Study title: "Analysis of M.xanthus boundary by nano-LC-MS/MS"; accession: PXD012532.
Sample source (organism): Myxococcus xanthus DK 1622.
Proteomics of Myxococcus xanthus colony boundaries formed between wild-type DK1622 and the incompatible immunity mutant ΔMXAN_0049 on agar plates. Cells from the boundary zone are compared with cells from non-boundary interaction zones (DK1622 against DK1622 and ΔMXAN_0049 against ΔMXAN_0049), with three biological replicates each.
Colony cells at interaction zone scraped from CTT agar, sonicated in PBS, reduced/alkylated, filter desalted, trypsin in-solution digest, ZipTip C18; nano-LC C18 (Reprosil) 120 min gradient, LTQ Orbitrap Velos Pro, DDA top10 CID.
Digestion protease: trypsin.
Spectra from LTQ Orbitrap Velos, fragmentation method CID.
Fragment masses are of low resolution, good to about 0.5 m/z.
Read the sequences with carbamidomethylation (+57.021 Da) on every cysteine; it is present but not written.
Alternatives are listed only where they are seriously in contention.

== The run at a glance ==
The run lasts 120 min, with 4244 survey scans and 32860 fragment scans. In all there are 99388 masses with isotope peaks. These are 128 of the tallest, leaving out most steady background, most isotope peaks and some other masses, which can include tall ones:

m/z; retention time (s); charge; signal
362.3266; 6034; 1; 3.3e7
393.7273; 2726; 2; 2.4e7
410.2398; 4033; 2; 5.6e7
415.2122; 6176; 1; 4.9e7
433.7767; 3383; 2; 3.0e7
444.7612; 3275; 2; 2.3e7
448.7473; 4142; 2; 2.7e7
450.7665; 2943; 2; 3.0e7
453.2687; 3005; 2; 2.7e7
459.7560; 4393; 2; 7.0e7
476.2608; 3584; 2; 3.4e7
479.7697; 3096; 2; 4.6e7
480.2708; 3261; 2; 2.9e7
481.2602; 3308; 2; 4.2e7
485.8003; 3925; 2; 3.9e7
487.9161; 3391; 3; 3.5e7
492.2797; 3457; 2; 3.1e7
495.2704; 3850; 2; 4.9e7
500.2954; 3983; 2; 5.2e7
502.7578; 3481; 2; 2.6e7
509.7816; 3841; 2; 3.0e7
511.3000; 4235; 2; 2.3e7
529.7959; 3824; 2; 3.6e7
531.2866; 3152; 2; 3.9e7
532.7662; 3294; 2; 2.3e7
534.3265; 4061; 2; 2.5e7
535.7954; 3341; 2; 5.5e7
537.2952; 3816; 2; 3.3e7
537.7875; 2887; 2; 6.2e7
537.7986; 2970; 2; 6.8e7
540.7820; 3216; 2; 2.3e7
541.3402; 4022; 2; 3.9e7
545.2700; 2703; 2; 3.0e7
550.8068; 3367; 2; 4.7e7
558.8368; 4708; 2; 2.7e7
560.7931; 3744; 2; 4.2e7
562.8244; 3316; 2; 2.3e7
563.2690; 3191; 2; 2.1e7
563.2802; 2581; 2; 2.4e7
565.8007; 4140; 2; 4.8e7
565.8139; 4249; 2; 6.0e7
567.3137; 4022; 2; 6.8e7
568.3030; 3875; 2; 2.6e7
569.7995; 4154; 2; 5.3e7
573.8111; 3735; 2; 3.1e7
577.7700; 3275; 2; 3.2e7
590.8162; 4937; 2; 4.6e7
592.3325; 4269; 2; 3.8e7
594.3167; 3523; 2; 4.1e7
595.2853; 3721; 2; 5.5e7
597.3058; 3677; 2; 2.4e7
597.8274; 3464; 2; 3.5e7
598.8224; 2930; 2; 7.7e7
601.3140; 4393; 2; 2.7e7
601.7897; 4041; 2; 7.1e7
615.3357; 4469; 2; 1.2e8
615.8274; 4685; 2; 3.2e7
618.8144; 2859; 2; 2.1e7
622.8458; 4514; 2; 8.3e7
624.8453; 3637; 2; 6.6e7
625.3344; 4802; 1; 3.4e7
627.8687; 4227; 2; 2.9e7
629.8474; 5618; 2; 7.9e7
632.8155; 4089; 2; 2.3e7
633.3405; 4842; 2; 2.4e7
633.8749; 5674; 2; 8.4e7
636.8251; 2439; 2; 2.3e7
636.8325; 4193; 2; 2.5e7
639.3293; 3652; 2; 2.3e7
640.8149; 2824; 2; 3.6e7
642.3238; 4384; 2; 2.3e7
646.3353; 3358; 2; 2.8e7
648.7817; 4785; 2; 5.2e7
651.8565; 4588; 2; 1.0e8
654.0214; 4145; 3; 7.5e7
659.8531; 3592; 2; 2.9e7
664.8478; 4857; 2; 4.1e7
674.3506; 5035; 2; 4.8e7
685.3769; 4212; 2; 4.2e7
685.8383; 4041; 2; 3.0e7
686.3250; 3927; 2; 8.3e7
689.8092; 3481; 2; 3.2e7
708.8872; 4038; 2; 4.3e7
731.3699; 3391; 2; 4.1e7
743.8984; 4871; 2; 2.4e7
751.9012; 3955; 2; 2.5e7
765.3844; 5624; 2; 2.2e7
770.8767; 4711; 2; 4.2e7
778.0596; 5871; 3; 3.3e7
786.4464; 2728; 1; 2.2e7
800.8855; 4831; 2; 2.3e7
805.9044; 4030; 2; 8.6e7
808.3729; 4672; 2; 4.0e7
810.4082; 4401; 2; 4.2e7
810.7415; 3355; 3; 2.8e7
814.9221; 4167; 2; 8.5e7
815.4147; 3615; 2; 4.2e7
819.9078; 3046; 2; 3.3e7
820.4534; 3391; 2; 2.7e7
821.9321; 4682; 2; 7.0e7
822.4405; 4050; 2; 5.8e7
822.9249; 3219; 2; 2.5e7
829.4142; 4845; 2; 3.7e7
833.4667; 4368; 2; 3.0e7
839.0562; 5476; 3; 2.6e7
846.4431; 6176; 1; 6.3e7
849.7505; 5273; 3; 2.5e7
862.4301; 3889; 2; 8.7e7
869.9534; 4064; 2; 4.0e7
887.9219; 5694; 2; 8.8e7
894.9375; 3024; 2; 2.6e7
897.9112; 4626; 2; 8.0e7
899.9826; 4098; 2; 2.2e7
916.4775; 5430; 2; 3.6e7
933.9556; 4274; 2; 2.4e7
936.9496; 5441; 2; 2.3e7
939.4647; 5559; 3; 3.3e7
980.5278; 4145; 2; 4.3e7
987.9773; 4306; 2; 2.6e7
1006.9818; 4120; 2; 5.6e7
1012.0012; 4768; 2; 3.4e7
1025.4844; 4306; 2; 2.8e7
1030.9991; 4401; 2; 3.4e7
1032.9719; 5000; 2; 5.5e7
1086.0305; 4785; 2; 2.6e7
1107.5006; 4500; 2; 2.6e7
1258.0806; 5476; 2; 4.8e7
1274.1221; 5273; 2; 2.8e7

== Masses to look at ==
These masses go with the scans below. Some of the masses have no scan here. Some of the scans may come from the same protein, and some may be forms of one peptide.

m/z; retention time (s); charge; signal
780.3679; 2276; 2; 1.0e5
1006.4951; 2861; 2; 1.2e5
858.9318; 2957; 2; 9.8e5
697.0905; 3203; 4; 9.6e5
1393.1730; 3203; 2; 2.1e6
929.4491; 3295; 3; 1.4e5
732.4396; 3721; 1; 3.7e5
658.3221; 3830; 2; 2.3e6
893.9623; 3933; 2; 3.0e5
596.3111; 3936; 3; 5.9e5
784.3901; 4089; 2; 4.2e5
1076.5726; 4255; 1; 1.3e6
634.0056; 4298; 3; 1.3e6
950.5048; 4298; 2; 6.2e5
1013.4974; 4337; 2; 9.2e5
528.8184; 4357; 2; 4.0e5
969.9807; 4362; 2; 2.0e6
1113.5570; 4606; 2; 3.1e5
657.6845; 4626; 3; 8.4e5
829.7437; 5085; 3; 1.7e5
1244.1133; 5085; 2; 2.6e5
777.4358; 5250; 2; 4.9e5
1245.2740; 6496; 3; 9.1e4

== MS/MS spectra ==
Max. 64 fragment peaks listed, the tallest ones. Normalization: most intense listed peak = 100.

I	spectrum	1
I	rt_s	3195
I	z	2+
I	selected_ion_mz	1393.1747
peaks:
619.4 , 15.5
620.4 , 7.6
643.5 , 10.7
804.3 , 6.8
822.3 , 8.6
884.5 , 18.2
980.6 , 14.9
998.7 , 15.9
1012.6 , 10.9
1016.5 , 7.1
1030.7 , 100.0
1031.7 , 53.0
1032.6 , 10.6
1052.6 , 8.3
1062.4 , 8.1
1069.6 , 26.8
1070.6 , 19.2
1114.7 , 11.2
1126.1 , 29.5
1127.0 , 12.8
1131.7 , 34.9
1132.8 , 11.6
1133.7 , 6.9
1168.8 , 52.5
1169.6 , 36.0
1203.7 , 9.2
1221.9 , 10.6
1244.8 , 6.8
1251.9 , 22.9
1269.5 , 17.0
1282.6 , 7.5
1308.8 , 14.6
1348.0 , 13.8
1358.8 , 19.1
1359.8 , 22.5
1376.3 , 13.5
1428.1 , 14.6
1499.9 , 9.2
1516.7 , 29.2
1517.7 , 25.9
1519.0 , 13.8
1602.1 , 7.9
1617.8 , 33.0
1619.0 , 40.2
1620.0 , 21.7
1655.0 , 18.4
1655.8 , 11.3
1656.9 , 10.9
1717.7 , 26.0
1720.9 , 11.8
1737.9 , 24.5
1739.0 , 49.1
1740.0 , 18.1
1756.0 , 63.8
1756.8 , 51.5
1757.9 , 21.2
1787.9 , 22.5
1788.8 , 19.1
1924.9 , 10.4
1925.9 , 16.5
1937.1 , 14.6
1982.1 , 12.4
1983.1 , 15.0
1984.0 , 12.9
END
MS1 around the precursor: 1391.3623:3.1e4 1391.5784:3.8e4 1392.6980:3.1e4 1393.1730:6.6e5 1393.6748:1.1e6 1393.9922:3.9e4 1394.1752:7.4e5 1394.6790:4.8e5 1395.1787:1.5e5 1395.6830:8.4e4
Leading candidate: TTVTDQGASHAVTGTNLTPEGQACIQK 45%; TTVTEQGGSHAVTGTNLTPEGQACIQK 40%
Peak identities, assuming the first: 619.4 [y5], 620.4 [y5 13C], 804.3 [y7], 980.6 [b10-H2O], 998.7 [b10], 1012.6 [y9-H2O], 1030.7 [y9], 1031.7 [y9 13C], 1052.6 [b11-NH3], 1069.6 [b11], 1070.6 [b11 13C], 1114.7 [y10-NH3], 1131.7 [y10], 1132.8 [y10 13C], 1168.8 [b12], 1169.6 [b12 13C], 1244.8 [y11], 1269.5 [b13], 1308.8 [b14-H2O], 1358.8 [y12], 1499.9 [y14-NH3], 1516.7 [y14], 1517.7 [y14 13C], 1617.8 [y15], 1619.0 [y15 13C], 1655.0 [b17], 1737.9 [b18-H2O], 1739.0 [b18-NH3], 1740.0 [b18-NH3 13C], 1756.0 [b18], 1787.9 [y17], 1788.8 [y17 13C], 1924.9 [y18], 1982.1 [b20], 1983.1 [b20 13C]

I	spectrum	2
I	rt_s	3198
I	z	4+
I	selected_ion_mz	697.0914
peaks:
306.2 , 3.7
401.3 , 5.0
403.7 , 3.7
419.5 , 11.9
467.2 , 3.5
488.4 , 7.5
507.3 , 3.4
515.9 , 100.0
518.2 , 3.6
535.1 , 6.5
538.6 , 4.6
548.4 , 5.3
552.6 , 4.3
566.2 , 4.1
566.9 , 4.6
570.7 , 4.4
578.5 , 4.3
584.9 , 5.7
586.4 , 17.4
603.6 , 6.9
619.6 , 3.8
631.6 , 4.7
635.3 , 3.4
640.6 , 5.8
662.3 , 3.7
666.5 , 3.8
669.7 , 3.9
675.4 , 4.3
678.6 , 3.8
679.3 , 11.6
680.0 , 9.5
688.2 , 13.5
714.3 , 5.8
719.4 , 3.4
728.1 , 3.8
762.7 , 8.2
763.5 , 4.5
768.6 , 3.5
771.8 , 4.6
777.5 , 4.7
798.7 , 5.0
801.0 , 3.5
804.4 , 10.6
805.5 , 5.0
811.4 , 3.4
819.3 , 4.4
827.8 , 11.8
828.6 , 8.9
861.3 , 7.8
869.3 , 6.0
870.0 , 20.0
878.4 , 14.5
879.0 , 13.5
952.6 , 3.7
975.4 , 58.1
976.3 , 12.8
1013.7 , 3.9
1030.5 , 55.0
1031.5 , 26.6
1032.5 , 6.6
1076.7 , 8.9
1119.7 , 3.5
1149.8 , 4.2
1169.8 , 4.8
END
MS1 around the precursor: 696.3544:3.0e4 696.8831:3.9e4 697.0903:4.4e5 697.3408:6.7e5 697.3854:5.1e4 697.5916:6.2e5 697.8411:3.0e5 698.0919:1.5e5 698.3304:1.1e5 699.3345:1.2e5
Leading candidate: TTVTEQGGSHAVTGTNLTPEGQACIQK 80%; TTVTDQGASHAVTGTNLTPEGQACIQK 10%
Peak identities, assuming the first: 515.9 [y9 2+], 548.4 [y4], 635.3 [b13 2+], 680.0 [y12 2+], 714.3 [b15 2+], 804.4 [y7], 805.5 [y7 13C], 827.8 [b17 2+], 861.3 [b9], 878.4 [b18 2+], 1030.5 [y9], 1031.5 [y9 13C]

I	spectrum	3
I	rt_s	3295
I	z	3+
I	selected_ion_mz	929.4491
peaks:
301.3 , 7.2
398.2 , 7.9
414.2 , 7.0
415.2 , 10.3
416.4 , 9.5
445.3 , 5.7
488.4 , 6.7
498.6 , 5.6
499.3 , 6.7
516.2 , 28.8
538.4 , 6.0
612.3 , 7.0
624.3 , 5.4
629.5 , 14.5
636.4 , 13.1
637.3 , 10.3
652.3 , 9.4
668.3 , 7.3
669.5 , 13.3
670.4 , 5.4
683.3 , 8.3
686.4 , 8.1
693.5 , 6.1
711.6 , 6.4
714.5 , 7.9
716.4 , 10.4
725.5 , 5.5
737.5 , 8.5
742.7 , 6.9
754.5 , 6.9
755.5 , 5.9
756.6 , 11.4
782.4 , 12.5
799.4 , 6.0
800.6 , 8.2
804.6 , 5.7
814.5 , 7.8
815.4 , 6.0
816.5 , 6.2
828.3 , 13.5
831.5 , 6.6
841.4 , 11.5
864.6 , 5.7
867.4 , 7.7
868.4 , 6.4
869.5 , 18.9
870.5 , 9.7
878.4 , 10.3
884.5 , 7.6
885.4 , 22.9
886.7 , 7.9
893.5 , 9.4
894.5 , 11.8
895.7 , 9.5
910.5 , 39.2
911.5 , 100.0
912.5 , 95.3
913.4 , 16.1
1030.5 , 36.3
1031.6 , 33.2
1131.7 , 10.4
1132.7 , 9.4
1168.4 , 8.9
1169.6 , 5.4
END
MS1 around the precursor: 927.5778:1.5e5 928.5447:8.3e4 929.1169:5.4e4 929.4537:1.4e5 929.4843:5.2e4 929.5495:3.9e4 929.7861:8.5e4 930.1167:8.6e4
Leading candidate: TTVTDQGASHAVTGTNLTPEGQACIQK picked at isotope +1 15%; TTVTDQGASHAVTGTN(deam)LTPEGQACIQK 10%; TTVTDQ(deam)GASHAVTGTNLTPEGQACIQK 5%; none of these 70%
Peak identities, assuming the first: 686.4 [b7-NH3], 800.6 [y15-H2O 2+], 804.6 [y7], 828.3 [b17 2+], 869.5 [b18-H2O 2+], 878.4 [b18 2+], 885.4 [y17-H2O 2+], 894.5 [y17 2+], 1030.5 [y9], 1131.7 [y10], 1132.7 [y10 13C], 1168.4 [b12], 1169.6 [b12 13C]

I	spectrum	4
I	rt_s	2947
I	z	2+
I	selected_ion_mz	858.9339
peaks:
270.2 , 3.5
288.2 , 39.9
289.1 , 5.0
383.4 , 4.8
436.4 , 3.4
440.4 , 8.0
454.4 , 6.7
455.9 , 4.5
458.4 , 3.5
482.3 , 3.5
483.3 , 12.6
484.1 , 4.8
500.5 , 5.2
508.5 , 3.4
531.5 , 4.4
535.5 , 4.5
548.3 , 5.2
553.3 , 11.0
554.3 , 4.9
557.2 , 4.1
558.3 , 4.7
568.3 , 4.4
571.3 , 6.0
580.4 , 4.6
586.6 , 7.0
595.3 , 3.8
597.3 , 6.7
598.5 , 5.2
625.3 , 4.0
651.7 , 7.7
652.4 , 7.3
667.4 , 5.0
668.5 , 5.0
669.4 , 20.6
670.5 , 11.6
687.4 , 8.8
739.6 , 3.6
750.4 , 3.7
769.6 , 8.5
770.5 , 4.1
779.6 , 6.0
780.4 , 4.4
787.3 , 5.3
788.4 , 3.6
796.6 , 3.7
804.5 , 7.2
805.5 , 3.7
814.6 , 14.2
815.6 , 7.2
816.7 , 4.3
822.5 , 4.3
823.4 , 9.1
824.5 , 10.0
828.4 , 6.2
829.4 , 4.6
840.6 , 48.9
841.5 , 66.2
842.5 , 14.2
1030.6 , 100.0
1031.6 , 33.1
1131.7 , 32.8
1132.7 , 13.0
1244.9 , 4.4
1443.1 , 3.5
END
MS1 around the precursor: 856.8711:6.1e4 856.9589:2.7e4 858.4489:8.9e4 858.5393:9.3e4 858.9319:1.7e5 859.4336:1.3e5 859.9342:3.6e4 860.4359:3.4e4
Leading candidate: VTGTNLTPEGQACIQK 90%
Peak identities: 548.3 [y4], 558.3 [a6], 568.3 [b6-H2O], 669.4 [b7-H2O], 687.4 [b7], 804.5 [y7], 805.5 [y7 13C], 1030.6 [y9], 1031.6 [y9 13C], 1131.7 [y10], 1132.7 [y10 13C]

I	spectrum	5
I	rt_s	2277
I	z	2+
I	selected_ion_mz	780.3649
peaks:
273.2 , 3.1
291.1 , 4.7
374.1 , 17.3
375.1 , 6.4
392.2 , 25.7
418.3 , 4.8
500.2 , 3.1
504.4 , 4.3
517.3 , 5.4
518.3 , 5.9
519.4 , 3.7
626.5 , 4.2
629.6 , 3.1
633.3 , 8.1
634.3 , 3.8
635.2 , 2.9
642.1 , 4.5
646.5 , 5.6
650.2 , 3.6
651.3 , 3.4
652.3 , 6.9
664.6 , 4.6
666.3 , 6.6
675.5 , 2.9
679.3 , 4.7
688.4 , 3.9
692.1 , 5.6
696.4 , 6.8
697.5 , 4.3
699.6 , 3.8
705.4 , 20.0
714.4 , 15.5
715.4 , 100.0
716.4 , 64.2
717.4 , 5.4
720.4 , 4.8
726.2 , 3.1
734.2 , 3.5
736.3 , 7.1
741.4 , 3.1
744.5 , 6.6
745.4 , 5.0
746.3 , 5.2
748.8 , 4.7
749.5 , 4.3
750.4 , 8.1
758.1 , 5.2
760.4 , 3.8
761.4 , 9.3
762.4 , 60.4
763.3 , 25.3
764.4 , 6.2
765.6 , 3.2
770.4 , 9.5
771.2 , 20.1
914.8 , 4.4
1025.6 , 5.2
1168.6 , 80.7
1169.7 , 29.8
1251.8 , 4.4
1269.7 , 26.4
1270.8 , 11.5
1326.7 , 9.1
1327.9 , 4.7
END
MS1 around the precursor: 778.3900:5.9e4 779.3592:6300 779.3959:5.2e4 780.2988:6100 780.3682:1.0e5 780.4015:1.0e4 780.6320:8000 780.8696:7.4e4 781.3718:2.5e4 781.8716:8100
Leading candidate: TTVTDQGASHAVTGTN 99%
Peak identities: 273.2 [y3-H2O], 291.1 [y3], 374.1 [y4-H2O], 392.2 [y4], 500.2 [b5-H2O], 518.3 [b5], 646.5 [b6], 675.5 [a7], 679.3 [y14 2+], 699.6 [y7], 705.4 [b15-H2O 2+], 714.4 [b15 2+], 771.2 [precursor-H2O 2+], 1168.6 [b12], 1169.7 [b12 13C], 1269.7 [b13], 1270.8 [b13 13C], 1326.7 [b14]

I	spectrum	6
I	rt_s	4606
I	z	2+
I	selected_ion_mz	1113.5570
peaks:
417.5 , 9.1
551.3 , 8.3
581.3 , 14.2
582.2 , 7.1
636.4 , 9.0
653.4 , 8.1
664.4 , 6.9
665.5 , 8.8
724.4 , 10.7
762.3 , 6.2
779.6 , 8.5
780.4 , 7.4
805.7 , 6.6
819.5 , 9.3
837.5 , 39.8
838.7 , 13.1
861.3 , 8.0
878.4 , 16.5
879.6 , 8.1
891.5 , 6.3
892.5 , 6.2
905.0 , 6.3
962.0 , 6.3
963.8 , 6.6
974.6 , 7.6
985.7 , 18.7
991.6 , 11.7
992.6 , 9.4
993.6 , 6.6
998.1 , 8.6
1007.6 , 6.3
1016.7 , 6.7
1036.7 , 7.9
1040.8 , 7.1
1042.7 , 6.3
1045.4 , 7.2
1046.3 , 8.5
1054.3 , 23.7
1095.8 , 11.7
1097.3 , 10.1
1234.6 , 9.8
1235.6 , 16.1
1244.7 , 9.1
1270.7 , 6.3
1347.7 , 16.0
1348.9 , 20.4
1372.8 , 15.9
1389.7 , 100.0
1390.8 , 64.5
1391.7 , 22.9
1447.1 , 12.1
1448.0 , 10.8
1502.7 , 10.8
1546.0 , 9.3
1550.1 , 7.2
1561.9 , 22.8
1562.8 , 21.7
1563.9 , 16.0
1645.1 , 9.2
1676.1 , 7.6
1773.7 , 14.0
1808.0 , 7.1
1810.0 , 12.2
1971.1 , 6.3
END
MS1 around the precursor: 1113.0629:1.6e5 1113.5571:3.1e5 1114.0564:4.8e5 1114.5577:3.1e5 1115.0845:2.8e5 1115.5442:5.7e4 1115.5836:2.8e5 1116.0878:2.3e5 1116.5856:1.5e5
Leading candidate: GAQPVEAAIPFEHTTSGLNSVT 90%
Peak identities: 636.4 [b7-NH3], 653.4 [b7], 724.4 [b8], 819.5 [b9-H2O], 837.5 [b9], 861.3 [y9-H2O], 878.4 [y17-H2O 2+], 985.7 [y19 2+], 1054.3 [b21 2+], 1347.7 [b13], 1389.7 [y13], 1390.8 [y13 13C], 1502.7 [y14]

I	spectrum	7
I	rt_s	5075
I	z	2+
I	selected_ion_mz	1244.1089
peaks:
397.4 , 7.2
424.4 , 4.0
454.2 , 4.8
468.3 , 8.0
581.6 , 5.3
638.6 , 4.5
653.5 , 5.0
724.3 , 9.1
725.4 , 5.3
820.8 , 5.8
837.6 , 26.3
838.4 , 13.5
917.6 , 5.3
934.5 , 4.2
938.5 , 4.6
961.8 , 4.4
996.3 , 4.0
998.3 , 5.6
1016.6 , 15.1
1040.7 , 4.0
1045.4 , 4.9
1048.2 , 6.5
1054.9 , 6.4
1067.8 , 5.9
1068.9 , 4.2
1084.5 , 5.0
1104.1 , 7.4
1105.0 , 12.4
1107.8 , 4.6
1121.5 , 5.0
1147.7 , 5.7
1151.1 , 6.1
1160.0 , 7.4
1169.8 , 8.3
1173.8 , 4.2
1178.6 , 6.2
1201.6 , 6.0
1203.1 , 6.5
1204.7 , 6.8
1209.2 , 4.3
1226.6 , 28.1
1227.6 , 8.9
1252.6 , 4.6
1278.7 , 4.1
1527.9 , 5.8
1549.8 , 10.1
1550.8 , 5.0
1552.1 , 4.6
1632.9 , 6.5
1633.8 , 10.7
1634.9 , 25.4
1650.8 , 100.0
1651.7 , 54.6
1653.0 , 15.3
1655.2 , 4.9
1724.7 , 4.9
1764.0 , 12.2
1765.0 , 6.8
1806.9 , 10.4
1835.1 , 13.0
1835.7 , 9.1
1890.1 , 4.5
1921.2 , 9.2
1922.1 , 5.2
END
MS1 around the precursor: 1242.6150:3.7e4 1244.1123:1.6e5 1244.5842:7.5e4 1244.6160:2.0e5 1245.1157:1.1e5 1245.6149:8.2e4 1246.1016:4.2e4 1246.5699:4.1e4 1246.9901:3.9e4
Compared with scan 6, this peptide measures about 261.10 Da heavier. The peaks in common include that scan's b7, b8 and b9. Moved by the same mass: that scan's y13 to 1650.8 (y15 here), y14 to 1764.0 (y16 here).
Leading candidate: GAQPVEAAIPFEHTTSGLNSVTFN 90%
Peak identities: 653.5 [b7], 724.3 [b8], 725.4 [b8 13C], 837.6 [b9], 838.4 [b9 13C], 917.6 [b10-NH3], 934.5 [b10], 938.5 [y9], 1067.8 [y20 2+], 1105.0 [b22 2+], 1549.8 [b15], 1550.8 [b15 13C], 1632.9 [y15-H2O], 1633.8 [y15-NH3], 1650.8 [y15], 1651.7 [y15 13C], 1764.0 [y16], 1765.0 [y16 13C], 1806.9 [b18], 1835.1 [y17], 1921.2 [b19], 1922.1 [b19 13C]

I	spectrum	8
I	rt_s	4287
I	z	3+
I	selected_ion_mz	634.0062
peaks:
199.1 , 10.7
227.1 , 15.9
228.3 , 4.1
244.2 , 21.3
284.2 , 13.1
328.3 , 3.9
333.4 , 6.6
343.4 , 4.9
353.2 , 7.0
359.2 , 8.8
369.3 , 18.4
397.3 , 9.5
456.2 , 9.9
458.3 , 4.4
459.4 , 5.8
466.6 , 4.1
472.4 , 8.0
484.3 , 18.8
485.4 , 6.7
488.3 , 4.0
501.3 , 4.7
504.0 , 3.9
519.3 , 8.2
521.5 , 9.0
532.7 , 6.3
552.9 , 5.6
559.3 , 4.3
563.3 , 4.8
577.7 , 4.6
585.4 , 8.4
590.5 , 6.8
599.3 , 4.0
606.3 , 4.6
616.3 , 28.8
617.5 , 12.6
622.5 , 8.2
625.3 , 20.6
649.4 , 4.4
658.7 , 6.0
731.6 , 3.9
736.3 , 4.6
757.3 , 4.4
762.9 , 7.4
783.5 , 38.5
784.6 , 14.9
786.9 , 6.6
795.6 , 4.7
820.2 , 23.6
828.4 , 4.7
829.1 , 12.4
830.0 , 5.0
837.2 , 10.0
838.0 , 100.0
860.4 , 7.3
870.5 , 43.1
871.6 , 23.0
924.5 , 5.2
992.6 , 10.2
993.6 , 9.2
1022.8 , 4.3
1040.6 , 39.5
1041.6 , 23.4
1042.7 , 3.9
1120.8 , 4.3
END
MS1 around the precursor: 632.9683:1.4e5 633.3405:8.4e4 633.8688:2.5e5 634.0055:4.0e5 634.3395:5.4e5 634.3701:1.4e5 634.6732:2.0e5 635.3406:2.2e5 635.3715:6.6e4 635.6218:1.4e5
Leading candidate: LLTTRPQVMECLVDPK 99%
Peak identities: 199.1 [a2], 227.1 [b2 or y2-NH3], 244.2 [y2], 328.3 [b3], 359.2 [y3], 458.3 [y4], 585.4 [b5 or b10 2+], 786.9 [y13 2+], 820.2 [b14-H2O 2+], 829.1 [b14 2+], 860.4 [y7], 1040.6 [b9], 1041.6 [b9 13C]

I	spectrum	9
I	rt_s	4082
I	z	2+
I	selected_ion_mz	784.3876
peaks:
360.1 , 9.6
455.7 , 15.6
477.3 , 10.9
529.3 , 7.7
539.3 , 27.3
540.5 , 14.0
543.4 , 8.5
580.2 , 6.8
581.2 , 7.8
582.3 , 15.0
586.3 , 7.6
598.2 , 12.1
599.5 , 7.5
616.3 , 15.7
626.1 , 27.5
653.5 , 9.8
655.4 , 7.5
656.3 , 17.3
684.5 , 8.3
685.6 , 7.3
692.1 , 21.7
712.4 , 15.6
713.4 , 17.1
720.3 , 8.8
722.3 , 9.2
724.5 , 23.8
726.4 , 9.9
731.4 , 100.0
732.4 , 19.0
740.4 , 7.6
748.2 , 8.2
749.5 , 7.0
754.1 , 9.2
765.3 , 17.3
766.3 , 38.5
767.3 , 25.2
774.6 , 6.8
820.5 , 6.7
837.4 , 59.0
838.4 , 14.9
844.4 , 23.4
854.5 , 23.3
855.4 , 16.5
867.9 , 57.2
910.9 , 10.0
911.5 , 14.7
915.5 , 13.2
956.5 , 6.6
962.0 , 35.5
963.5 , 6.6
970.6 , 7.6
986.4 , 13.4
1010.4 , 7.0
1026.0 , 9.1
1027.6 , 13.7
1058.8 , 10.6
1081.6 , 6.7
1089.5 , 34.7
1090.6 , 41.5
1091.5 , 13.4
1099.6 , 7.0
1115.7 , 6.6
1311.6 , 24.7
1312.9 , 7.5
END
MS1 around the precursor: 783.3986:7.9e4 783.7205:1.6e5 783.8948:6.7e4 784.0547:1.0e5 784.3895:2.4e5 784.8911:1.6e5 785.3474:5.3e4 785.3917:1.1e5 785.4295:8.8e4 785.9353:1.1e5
Compared with scan 6, the neutral mass is about 658.34 Da lighter. Shared peaks include scan 6's b8 and b9. Shifted by that mass, divided by the ion's charge: scan 6's y13 to 731.4 (y6 here), y14 to 844.4 (y7 here), y19 2+ to 656.3 (y12 2+ here).
Leading candidate: GAQPVEAAIPFEHTT 99%
Peak identities: 582.3 [b6], 616.3 [y5-H2O], 656.3 [y12 2+], 713.4 [y6-H2O], 720.3 [y13 2+], 724.5 [b8], 731.4 [y6], 732.4 [y6 13C], 820.5 [b9-NH3], 837.4 [b9], 838.4 [b9 13C], 844.4 [y7], 915.5 [y8], 986.4 [y9], 1081.6 [b11], 1115.7 [y10], 1311.6 [y12]

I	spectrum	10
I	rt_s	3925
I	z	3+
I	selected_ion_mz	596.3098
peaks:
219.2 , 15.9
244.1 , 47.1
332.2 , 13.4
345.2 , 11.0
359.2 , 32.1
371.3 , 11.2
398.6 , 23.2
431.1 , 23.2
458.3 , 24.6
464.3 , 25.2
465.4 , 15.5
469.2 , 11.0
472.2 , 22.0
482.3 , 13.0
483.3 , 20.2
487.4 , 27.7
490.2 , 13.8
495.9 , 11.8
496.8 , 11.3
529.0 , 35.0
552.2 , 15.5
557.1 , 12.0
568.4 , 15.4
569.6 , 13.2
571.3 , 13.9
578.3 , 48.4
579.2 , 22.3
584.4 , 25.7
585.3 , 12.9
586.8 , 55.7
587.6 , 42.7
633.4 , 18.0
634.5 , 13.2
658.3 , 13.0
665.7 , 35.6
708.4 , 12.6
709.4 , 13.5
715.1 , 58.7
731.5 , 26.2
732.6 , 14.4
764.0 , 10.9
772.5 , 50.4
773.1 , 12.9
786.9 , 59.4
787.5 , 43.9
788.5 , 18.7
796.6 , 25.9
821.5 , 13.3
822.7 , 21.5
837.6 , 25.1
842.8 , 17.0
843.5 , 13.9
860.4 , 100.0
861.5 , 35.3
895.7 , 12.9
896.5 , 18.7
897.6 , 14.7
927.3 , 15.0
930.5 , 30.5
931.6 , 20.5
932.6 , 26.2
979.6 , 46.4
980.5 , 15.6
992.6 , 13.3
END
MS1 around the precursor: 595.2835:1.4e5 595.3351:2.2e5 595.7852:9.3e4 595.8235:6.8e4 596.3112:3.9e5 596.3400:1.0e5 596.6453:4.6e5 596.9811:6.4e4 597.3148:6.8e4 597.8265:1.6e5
Compared with scan 8, this peptide measures about 113.09 Da lighter. The peaks in common include scan 8's y2, y3, y4, y7 and y13 2+. Moved by the same mass, divided by the ion's charge: scan 8's b14 2+ to 772.5 (b13 2+ here).
Leading candidate: LTTRPQVMECLVDPK 99%
Peak identities: 244.1 [y2], 359.2 [y3], 458.3 [y4], 464.3 [b8 2+], 472.2 [b4], 529.0 [b9 2+], 571.3 [y5], 658.3 [y11 2+], 665.7 [b11 2+], 715.1 [b12 2+], 731.5 [y6], 732.6 [y6 13C], 772.5 [b13 2+], 786.9 [y13 2+], 796.6 [b7], 837.6 [y14 2+], 860.4 [y7], 861.5 [y7 13C]

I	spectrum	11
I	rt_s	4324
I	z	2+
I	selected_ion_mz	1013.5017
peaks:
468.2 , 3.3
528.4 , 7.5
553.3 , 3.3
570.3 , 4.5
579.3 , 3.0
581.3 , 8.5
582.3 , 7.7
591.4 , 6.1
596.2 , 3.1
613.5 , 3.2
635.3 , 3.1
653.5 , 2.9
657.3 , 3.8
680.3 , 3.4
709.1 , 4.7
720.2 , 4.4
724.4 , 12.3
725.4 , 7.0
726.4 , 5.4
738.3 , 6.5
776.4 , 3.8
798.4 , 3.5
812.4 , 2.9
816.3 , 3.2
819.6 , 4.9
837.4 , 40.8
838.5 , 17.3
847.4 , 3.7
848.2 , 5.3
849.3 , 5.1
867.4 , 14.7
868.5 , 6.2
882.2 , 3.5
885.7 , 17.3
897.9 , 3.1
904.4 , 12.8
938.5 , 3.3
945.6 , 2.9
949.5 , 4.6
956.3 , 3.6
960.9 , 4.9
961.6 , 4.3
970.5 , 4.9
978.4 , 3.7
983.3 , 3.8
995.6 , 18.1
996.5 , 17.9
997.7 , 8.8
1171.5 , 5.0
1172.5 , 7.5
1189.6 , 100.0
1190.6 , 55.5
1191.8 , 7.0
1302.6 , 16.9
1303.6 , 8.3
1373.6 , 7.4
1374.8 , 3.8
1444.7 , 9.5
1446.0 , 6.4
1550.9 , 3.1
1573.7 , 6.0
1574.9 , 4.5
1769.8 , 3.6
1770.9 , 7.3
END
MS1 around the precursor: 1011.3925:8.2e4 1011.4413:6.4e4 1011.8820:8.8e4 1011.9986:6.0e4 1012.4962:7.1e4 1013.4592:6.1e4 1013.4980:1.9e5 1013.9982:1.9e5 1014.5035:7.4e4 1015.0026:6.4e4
Against scan 6, this peptide measures about 200.11 Da lighter. The peaks in common include scan 6's b8 and b9. Shifted by that mass, divided by the ion's charge: scan 6's y13 to 1189.6 (y11 here), y14 to 1302.6 (y12 here), y19 2+ to 885.7 (y17 2+ here).
Leading candidate: GAQPVEAAIPFEHTTSGLNS 99%
Peak identities: 582.3 [b6], 635.3 [b7-H2O], 724.4 [b8], 725.4 [b8 13C], 798.4 [y8-H2O], 816.3 [y8], 837.4 [b9], 838.5 [b9 13C], 885.7 [y17 2+], 904.4 [b18 2+], 949.5 [y18 2+], 1171.5 [y11-H2O], 1172.5 [y11-NH3], 1189.6 [y11], 1190.6 [y11 13C], 1302.6 [y12], 1303.6 [y12 13C], 1373.6 [y13], 1374.8 [y13 13C], 1444.7 [y14], 1573.7 [y15], 1574.9 [y15 13C], 1769.8 [y17]

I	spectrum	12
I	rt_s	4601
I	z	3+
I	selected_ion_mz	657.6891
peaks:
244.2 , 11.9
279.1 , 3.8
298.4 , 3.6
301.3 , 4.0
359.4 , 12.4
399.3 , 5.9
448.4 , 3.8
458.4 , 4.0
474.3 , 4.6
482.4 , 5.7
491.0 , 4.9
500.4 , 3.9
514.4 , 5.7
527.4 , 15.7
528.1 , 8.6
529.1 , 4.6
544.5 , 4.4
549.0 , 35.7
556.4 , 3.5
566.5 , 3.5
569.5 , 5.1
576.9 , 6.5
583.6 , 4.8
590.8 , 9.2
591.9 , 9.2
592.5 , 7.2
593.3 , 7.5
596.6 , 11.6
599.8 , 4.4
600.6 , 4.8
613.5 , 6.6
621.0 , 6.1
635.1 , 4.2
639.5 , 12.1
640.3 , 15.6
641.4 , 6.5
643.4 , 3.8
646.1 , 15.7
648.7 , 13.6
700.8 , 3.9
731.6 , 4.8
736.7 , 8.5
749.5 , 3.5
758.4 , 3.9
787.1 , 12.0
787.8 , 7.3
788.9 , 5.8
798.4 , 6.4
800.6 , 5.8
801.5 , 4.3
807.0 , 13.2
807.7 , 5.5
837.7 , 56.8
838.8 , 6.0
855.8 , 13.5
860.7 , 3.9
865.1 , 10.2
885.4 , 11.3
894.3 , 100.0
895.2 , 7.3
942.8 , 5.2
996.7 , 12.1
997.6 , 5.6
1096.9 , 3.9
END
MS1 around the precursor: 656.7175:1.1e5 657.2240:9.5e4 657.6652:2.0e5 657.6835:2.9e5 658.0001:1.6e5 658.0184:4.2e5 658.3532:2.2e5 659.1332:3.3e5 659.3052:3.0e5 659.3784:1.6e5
Against scan 8, the neutral mass is about 71.05 Da heavier. The peaks in common include scan 8's y2, y3, y4 and y13 2+. Moved by the same mass: scan 8's b3 to 399.3 (b4 here).
Leading candidate: ALLTTRPQVMECLVDPK 99%
Peak identities: 244.2 [y2], 298.4 [b3], 359.4 [y3], 399.3 [b4], 458.4 [y4], 491.0 [b9 2+], 500.4 [b5], 556.4 [b10 2+], 596.6 [y15 3+], 621.0 [b11 2+], 639.5 [b6-NH3], 700.8 [b12 2+], 736.7 [y12 2+], 787.1 [y13 2+], 807.0 [b14 2+], 837.7 [y14 2+], 885.4 [y15-NH3 2+ or y15-H2O 2+], 894.3 [y15 2+]

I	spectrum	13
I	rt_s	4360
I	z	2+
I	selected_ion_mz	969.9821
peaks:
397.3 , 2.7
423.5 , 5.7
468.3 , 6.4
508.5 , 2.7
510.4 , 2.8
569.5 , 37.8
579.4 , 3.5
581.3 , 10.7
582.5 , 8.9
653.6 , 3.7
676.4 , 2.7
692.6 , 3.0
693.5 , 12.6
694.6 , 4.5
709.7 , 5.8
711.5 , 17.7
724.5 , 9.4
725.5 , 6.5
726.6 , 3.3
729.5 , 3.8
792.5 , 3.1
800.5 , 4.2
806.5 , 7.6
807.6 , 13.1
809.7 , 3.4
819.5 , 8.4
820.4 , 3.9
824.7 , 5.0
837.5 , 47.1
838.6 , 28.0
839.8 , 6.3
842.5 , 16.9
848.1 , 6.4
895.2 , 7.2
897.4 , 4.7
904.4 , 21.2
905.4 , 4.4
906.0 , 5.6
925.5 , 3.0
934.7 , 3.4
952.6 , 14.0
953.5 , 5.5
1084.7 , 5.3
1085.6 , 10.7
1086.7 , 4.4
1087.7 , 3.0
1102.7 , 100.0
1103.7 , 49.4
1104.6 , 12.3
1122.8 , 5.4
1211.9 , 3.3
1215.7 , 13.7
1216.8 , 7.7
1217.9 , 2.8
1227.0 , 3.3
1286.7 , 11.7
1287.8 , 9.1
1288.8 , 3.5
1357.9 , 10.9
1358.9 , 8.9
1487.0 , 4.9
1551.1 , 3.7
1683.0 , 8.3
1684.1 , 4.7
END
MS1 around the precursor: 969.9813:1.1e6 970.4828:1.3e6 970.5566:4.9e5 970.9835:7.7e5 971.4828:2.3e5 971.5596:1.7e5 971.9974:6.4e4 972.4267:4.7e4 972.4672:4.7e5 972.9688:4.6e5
Compared with scan 11, this peptide measures about 87.04 Da lighter. The peaks in common include scan 11's b8 and b9. Moved by the same mass: scan 11's y8 to 729.5 (y7 here), y11 to 1102.7 (y10 here), y12 to 1215.7 (y11 here), y13 to 1286.7 (y12 here), y14 to 1357.9 (y13 here).
Leading candidate: GAQPVEAAIPFEHTTSGLN 99%
Peak identities: 653.6 [b7], 711.5 [y7-H2O], 724.5 [b8], 729.5 [y7], 819.5 [b9-H2O], 820.4 [b9-H2O 13C], 837.5 [b9], 838.6 [b9 13C], 934.7 [b10], 1084.7 [y10-H2O], 1085.6 [y10-NH3], 1086.7 [y10-NH3 13C], 1102.7 [y10], 1103.7 [y10 13C], 1215.7 [y11], 1216.8 [y11 13C], 1286.7 [y12], 1287.8 [y12 13C], 1357.9 [y13], 1358.9 [y13 13C], 1683.0 [y16], 1684.1 [y16 13C]

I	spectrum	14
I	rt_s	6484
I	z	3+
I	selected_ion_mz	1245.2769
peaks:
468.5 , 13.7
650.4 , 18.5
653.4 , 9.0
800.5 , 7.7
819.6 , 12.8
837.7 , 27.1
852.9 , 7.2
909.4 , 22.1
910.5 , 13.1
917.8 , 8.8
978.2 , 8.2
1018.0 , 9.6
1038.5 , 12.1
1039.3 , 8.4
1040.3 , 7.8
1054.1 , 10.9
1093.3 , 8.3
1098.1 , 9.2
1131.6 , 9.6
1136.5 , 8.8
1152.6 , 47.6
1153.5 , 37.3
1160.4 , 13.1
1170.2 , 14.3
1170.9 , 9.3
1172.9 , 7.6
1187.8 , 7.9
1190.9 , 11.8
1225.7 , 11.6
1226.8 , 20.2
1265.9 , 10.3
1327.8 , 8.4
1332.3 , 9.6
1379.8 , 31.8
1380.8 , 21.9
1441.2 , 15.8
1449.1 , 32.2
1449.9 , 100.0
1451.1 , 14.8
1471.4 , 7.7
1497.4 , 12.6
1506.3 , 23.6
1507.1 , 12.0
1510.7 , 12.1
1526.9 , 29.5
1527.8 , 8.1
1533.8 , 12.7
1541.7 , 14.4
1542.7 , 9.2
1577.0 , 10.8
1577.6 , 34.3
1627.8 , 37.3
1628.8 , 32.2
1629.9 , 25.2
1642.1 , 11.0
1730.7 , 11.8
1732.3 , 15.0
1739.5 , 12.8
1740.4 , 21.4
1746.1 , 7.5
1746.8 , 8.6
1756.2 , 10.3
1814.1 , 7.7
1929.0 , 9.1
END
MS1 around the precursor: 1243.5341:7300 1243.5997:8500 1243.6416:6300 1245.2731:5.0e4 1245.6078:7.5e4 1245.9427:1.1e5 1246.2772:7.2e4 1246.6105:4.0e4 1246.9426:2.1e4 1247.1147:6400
Relative to scan 6, this peptide measures about 1507.71 Da heavier. Recurring here: that scan's b7, b9 and b21 2+. Shifted by that mass, divided by the ion's charge: scan 6's y19 2+ to 1739.5 (y33 2+ here).
Leading candidate: GAQPVEAAIPFEHTTSGLNSVTFNINEGSDFTGAVR 90%
Peak identities: 650.4 [y6], 653.4 [b7], 837.7 [b9], 909.4 [y9], 910.5 [y9 13C], 1038.5 [y10], 1039.3 [y10 13C], 1054.1 [b21 2+], 1093.3 [y21 2+], 1152.6 [y11], 1153.5 [y11 13C], 1160.4 [y33 3+], 1265.9 [y12], 1379.8 [y13], 1380.8 [y13 13C], 1449.1 [y27 2+], 1526.9 [y14], 1527.8 [y14 13C], 1533.8 [b30-H2O 2+], 1541.7 [y29 2+], 1577.0 [y30 2+], 1627.8 [y15], 1628.8 [y15 13C], 1739.5 [y33 2+], 1814.1 [y17]

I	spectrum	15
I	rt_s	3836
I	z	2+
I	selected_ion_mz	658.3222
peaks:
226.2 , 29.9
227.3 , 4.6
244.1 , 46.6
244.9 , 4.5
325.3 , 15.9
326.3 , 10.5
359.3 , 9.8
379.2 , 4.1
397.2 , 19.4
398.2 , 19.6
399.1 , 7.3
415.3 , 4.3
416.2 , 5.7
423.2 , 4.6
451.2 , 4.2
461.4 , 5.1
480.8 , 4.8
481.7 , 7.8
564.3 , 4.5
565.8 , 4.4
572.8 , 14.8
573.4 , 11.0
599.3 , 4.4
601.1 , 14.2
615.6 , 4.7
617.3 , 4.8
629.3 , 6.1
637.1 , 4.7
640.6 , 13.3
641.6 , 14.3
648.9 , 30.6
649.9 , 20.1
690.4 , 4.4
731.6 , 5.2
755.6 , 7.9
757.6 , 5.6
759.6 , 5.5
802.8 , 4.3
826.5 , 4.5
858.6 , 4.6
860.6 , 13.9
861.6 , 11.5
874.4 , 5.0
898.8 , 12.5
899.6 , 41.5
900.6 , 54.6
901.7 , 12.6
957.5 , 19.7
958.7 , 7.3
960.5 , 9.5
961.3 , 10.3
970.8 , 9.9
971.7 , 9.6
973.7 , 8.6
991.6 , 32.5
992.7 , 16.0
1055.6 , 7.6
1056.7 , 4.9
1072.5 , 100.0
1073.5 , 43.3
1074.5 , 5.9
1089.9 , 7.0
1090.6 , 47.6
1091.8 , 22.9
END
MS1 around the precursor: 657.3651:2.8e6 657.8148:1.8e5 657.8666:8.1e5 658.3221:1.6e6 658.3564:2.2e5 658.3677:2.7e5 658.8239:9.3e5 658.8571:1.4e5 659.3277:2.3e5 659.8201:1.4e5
Compared with scan 10, the neutral mass is about 471.28 Da lighter. The peaks in common include scan 10's y2, y3, y6 and y7. Moved by the same mass: scan 10's b7 to 325.3 (b3 here).
Leading candidate: PQVMECLVDPK 99%
Peak identities: 226.2 [b2], 244.1 [y2], 325.3 [b3], 359.3 [y3], 648.9 [precursor-H2O 2+], 731.6 [y6], 858.6 [b7], 860.6 [y7], 957.5 [b8], 958.7 [b8 13C], 991.6 [y8], 992.7 [y8 13C], 1055.6 [b9-NH3], 1056.7 [b9-NH3 13C], 1072.5 [b9], 1073.5 [b9 13C], 1090.6 [y9], 1091.8 [y9 13C]

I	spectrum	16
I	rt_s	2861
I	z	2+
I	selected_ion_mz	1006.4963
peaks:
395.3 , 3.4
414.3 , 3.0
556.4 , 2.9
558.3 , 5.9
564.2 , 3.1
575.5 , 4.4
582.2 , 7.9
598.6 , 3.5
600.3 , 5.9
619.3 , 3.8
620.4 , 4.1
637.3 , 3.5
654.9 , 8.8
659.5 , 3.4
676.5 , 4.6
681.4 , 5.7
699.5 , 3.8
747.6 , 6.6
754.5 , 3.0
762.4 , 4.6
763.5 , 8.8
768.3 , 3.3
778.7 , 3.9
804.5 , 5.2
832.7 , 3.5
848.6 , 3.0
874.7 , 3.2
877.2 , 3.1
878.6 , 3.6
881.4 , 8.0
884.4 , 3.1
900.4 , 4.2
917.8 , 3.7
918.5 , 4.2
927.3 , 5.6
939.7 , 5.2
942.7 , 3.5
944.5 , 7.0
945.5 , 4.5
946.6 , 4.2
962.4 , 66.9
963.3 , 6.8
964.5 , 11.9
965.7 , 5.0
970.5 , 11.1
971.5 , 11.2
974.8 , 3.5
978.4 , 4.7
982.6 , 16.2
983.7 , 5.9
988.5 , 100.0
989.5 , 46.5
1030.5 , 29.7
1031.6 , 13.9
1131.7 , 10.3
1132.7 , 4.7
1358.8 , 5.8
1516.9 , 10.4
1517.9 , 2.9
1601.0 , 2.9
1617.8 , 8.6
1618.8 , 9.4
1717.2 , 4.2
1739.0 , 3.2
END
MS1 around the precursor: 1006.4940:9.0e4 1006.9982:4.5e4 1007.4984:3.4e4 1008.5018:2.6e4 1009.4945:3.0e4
Compared with scan 4, the neutral mass is about 295.12 Da heavier. The peaks in common include scan 4's y7, y9 and y10. Moved by the same mass: that scan's b7 to 982.6 (b10 here).
Leading candidate: SHAVTGTNLTPEGQACIQK 99%
Peak identities: 395.3 [b4], 619.3 [y5], 747.6 [y6], 768.3 [b8], 804.5 [y7], 881.4 [b9], 964.5 [b10-H2O], 982.6 [b10], 983.7 [b10 13C], 1030.5 [y9], 1031.6 [y9 13C], 1131.7 [y10], 1132.7 [y10 13C], 1358.8 [y12], 1516.9 [y14], 1517.9 [y14 13C], 1601.0 [y15-NH3], 1617.8 [y15], 1618.8 [y15 13C]

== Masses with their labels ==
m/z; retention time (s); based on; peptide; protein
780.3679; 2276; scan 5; TTVTDQGASHAVTGTN; Lipoprotein (Q1D2R6)
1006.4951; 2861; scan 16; SHAVTGTNLTPEGQACIQK; Lipoprotein (Q1D2R6)
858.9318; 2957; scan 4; VTGTNLTPEGQACIQK; Lipoprotein (Q1D2R6)
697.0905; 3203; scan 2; TTVTEQGGSHAVTGTNLTPEGQACIQK (uncertain); -
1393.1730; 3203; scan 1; TTVTDQGASHAVTGTNLTPEGQACIQK (only a guess); Lipoprotein (Q1D2R6), if the peptide is right
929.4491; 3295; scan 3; TTVTDQGASHAVTGTNLTPEGQACIQK picked at isotope +1 (only a guess); Lipoprotein (Q1D2R6), if the peptide is right
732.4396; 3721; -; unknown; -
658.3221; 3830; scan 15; PQVMECLVDPK; Lipoprotein (Q1D2R6)
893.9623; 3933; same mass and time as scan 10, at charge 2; LTTRPQVMECLVDPK; Lipoprotein (Q1D2R6)
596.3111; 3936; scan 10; LTTRPQVMECLVDPK; Lipoprotein (Q1D2R6)
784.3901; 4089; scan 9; GAQPVEAAIPFEHTT; Lipoprotein (Q1D2R6)
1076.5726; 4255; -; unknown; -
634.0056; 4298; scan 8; LLTTRPQVMECLVDPK; Lipoprotein (Q1D2R6)
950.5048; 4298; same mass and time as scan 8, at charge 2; LLTTRPQVMECLVDPK; Lipoprotein (Q1D2R6)
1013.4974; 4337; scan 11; GAQPVEAAIPFEHTTSGLNS; Lipoprotein (Q1D2R6)
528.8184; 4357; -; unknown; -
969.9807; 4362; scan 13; GAQPVEAAIPFEHTTSGLN; Lipoprotein (Q1D2R6)
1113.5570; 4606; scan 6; GAQPVEAAIPFEHTTSGLNSVT; Lipoprotein (Q1D2R6)
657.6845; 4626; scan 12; ALLTTRPQVMECLVDPK; Lipoprotein (Q1D2R6)
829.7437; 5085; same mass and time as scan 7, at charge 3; GAQPVEAAIPFEHTTSGLNSVTFN; Lipoprotein (Q1D2R6)
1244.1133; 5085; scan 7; GAQPVEAAIPFEHTTSGLNSVTFN; Lipoprotein (Q1D2R6)
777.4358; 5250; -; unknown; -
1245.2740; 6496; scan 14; GAQPVEAAIPFEHTTSGLNSVTFNINEGSDFTGAVR; Lipoprotein (Q1D2R6)

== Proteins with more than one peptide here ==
- Scans 4, 5, 6, 7, 8, 9, 10, 11, 12, 13, 14, 15 and 16: 13 peptides of Lipoprotein (MXAN_4900, Q1D2R6). These scans cover residues 68-84, 98-124 and 138-173 of its 397 residues. Scans 1 and 3 may belong here too.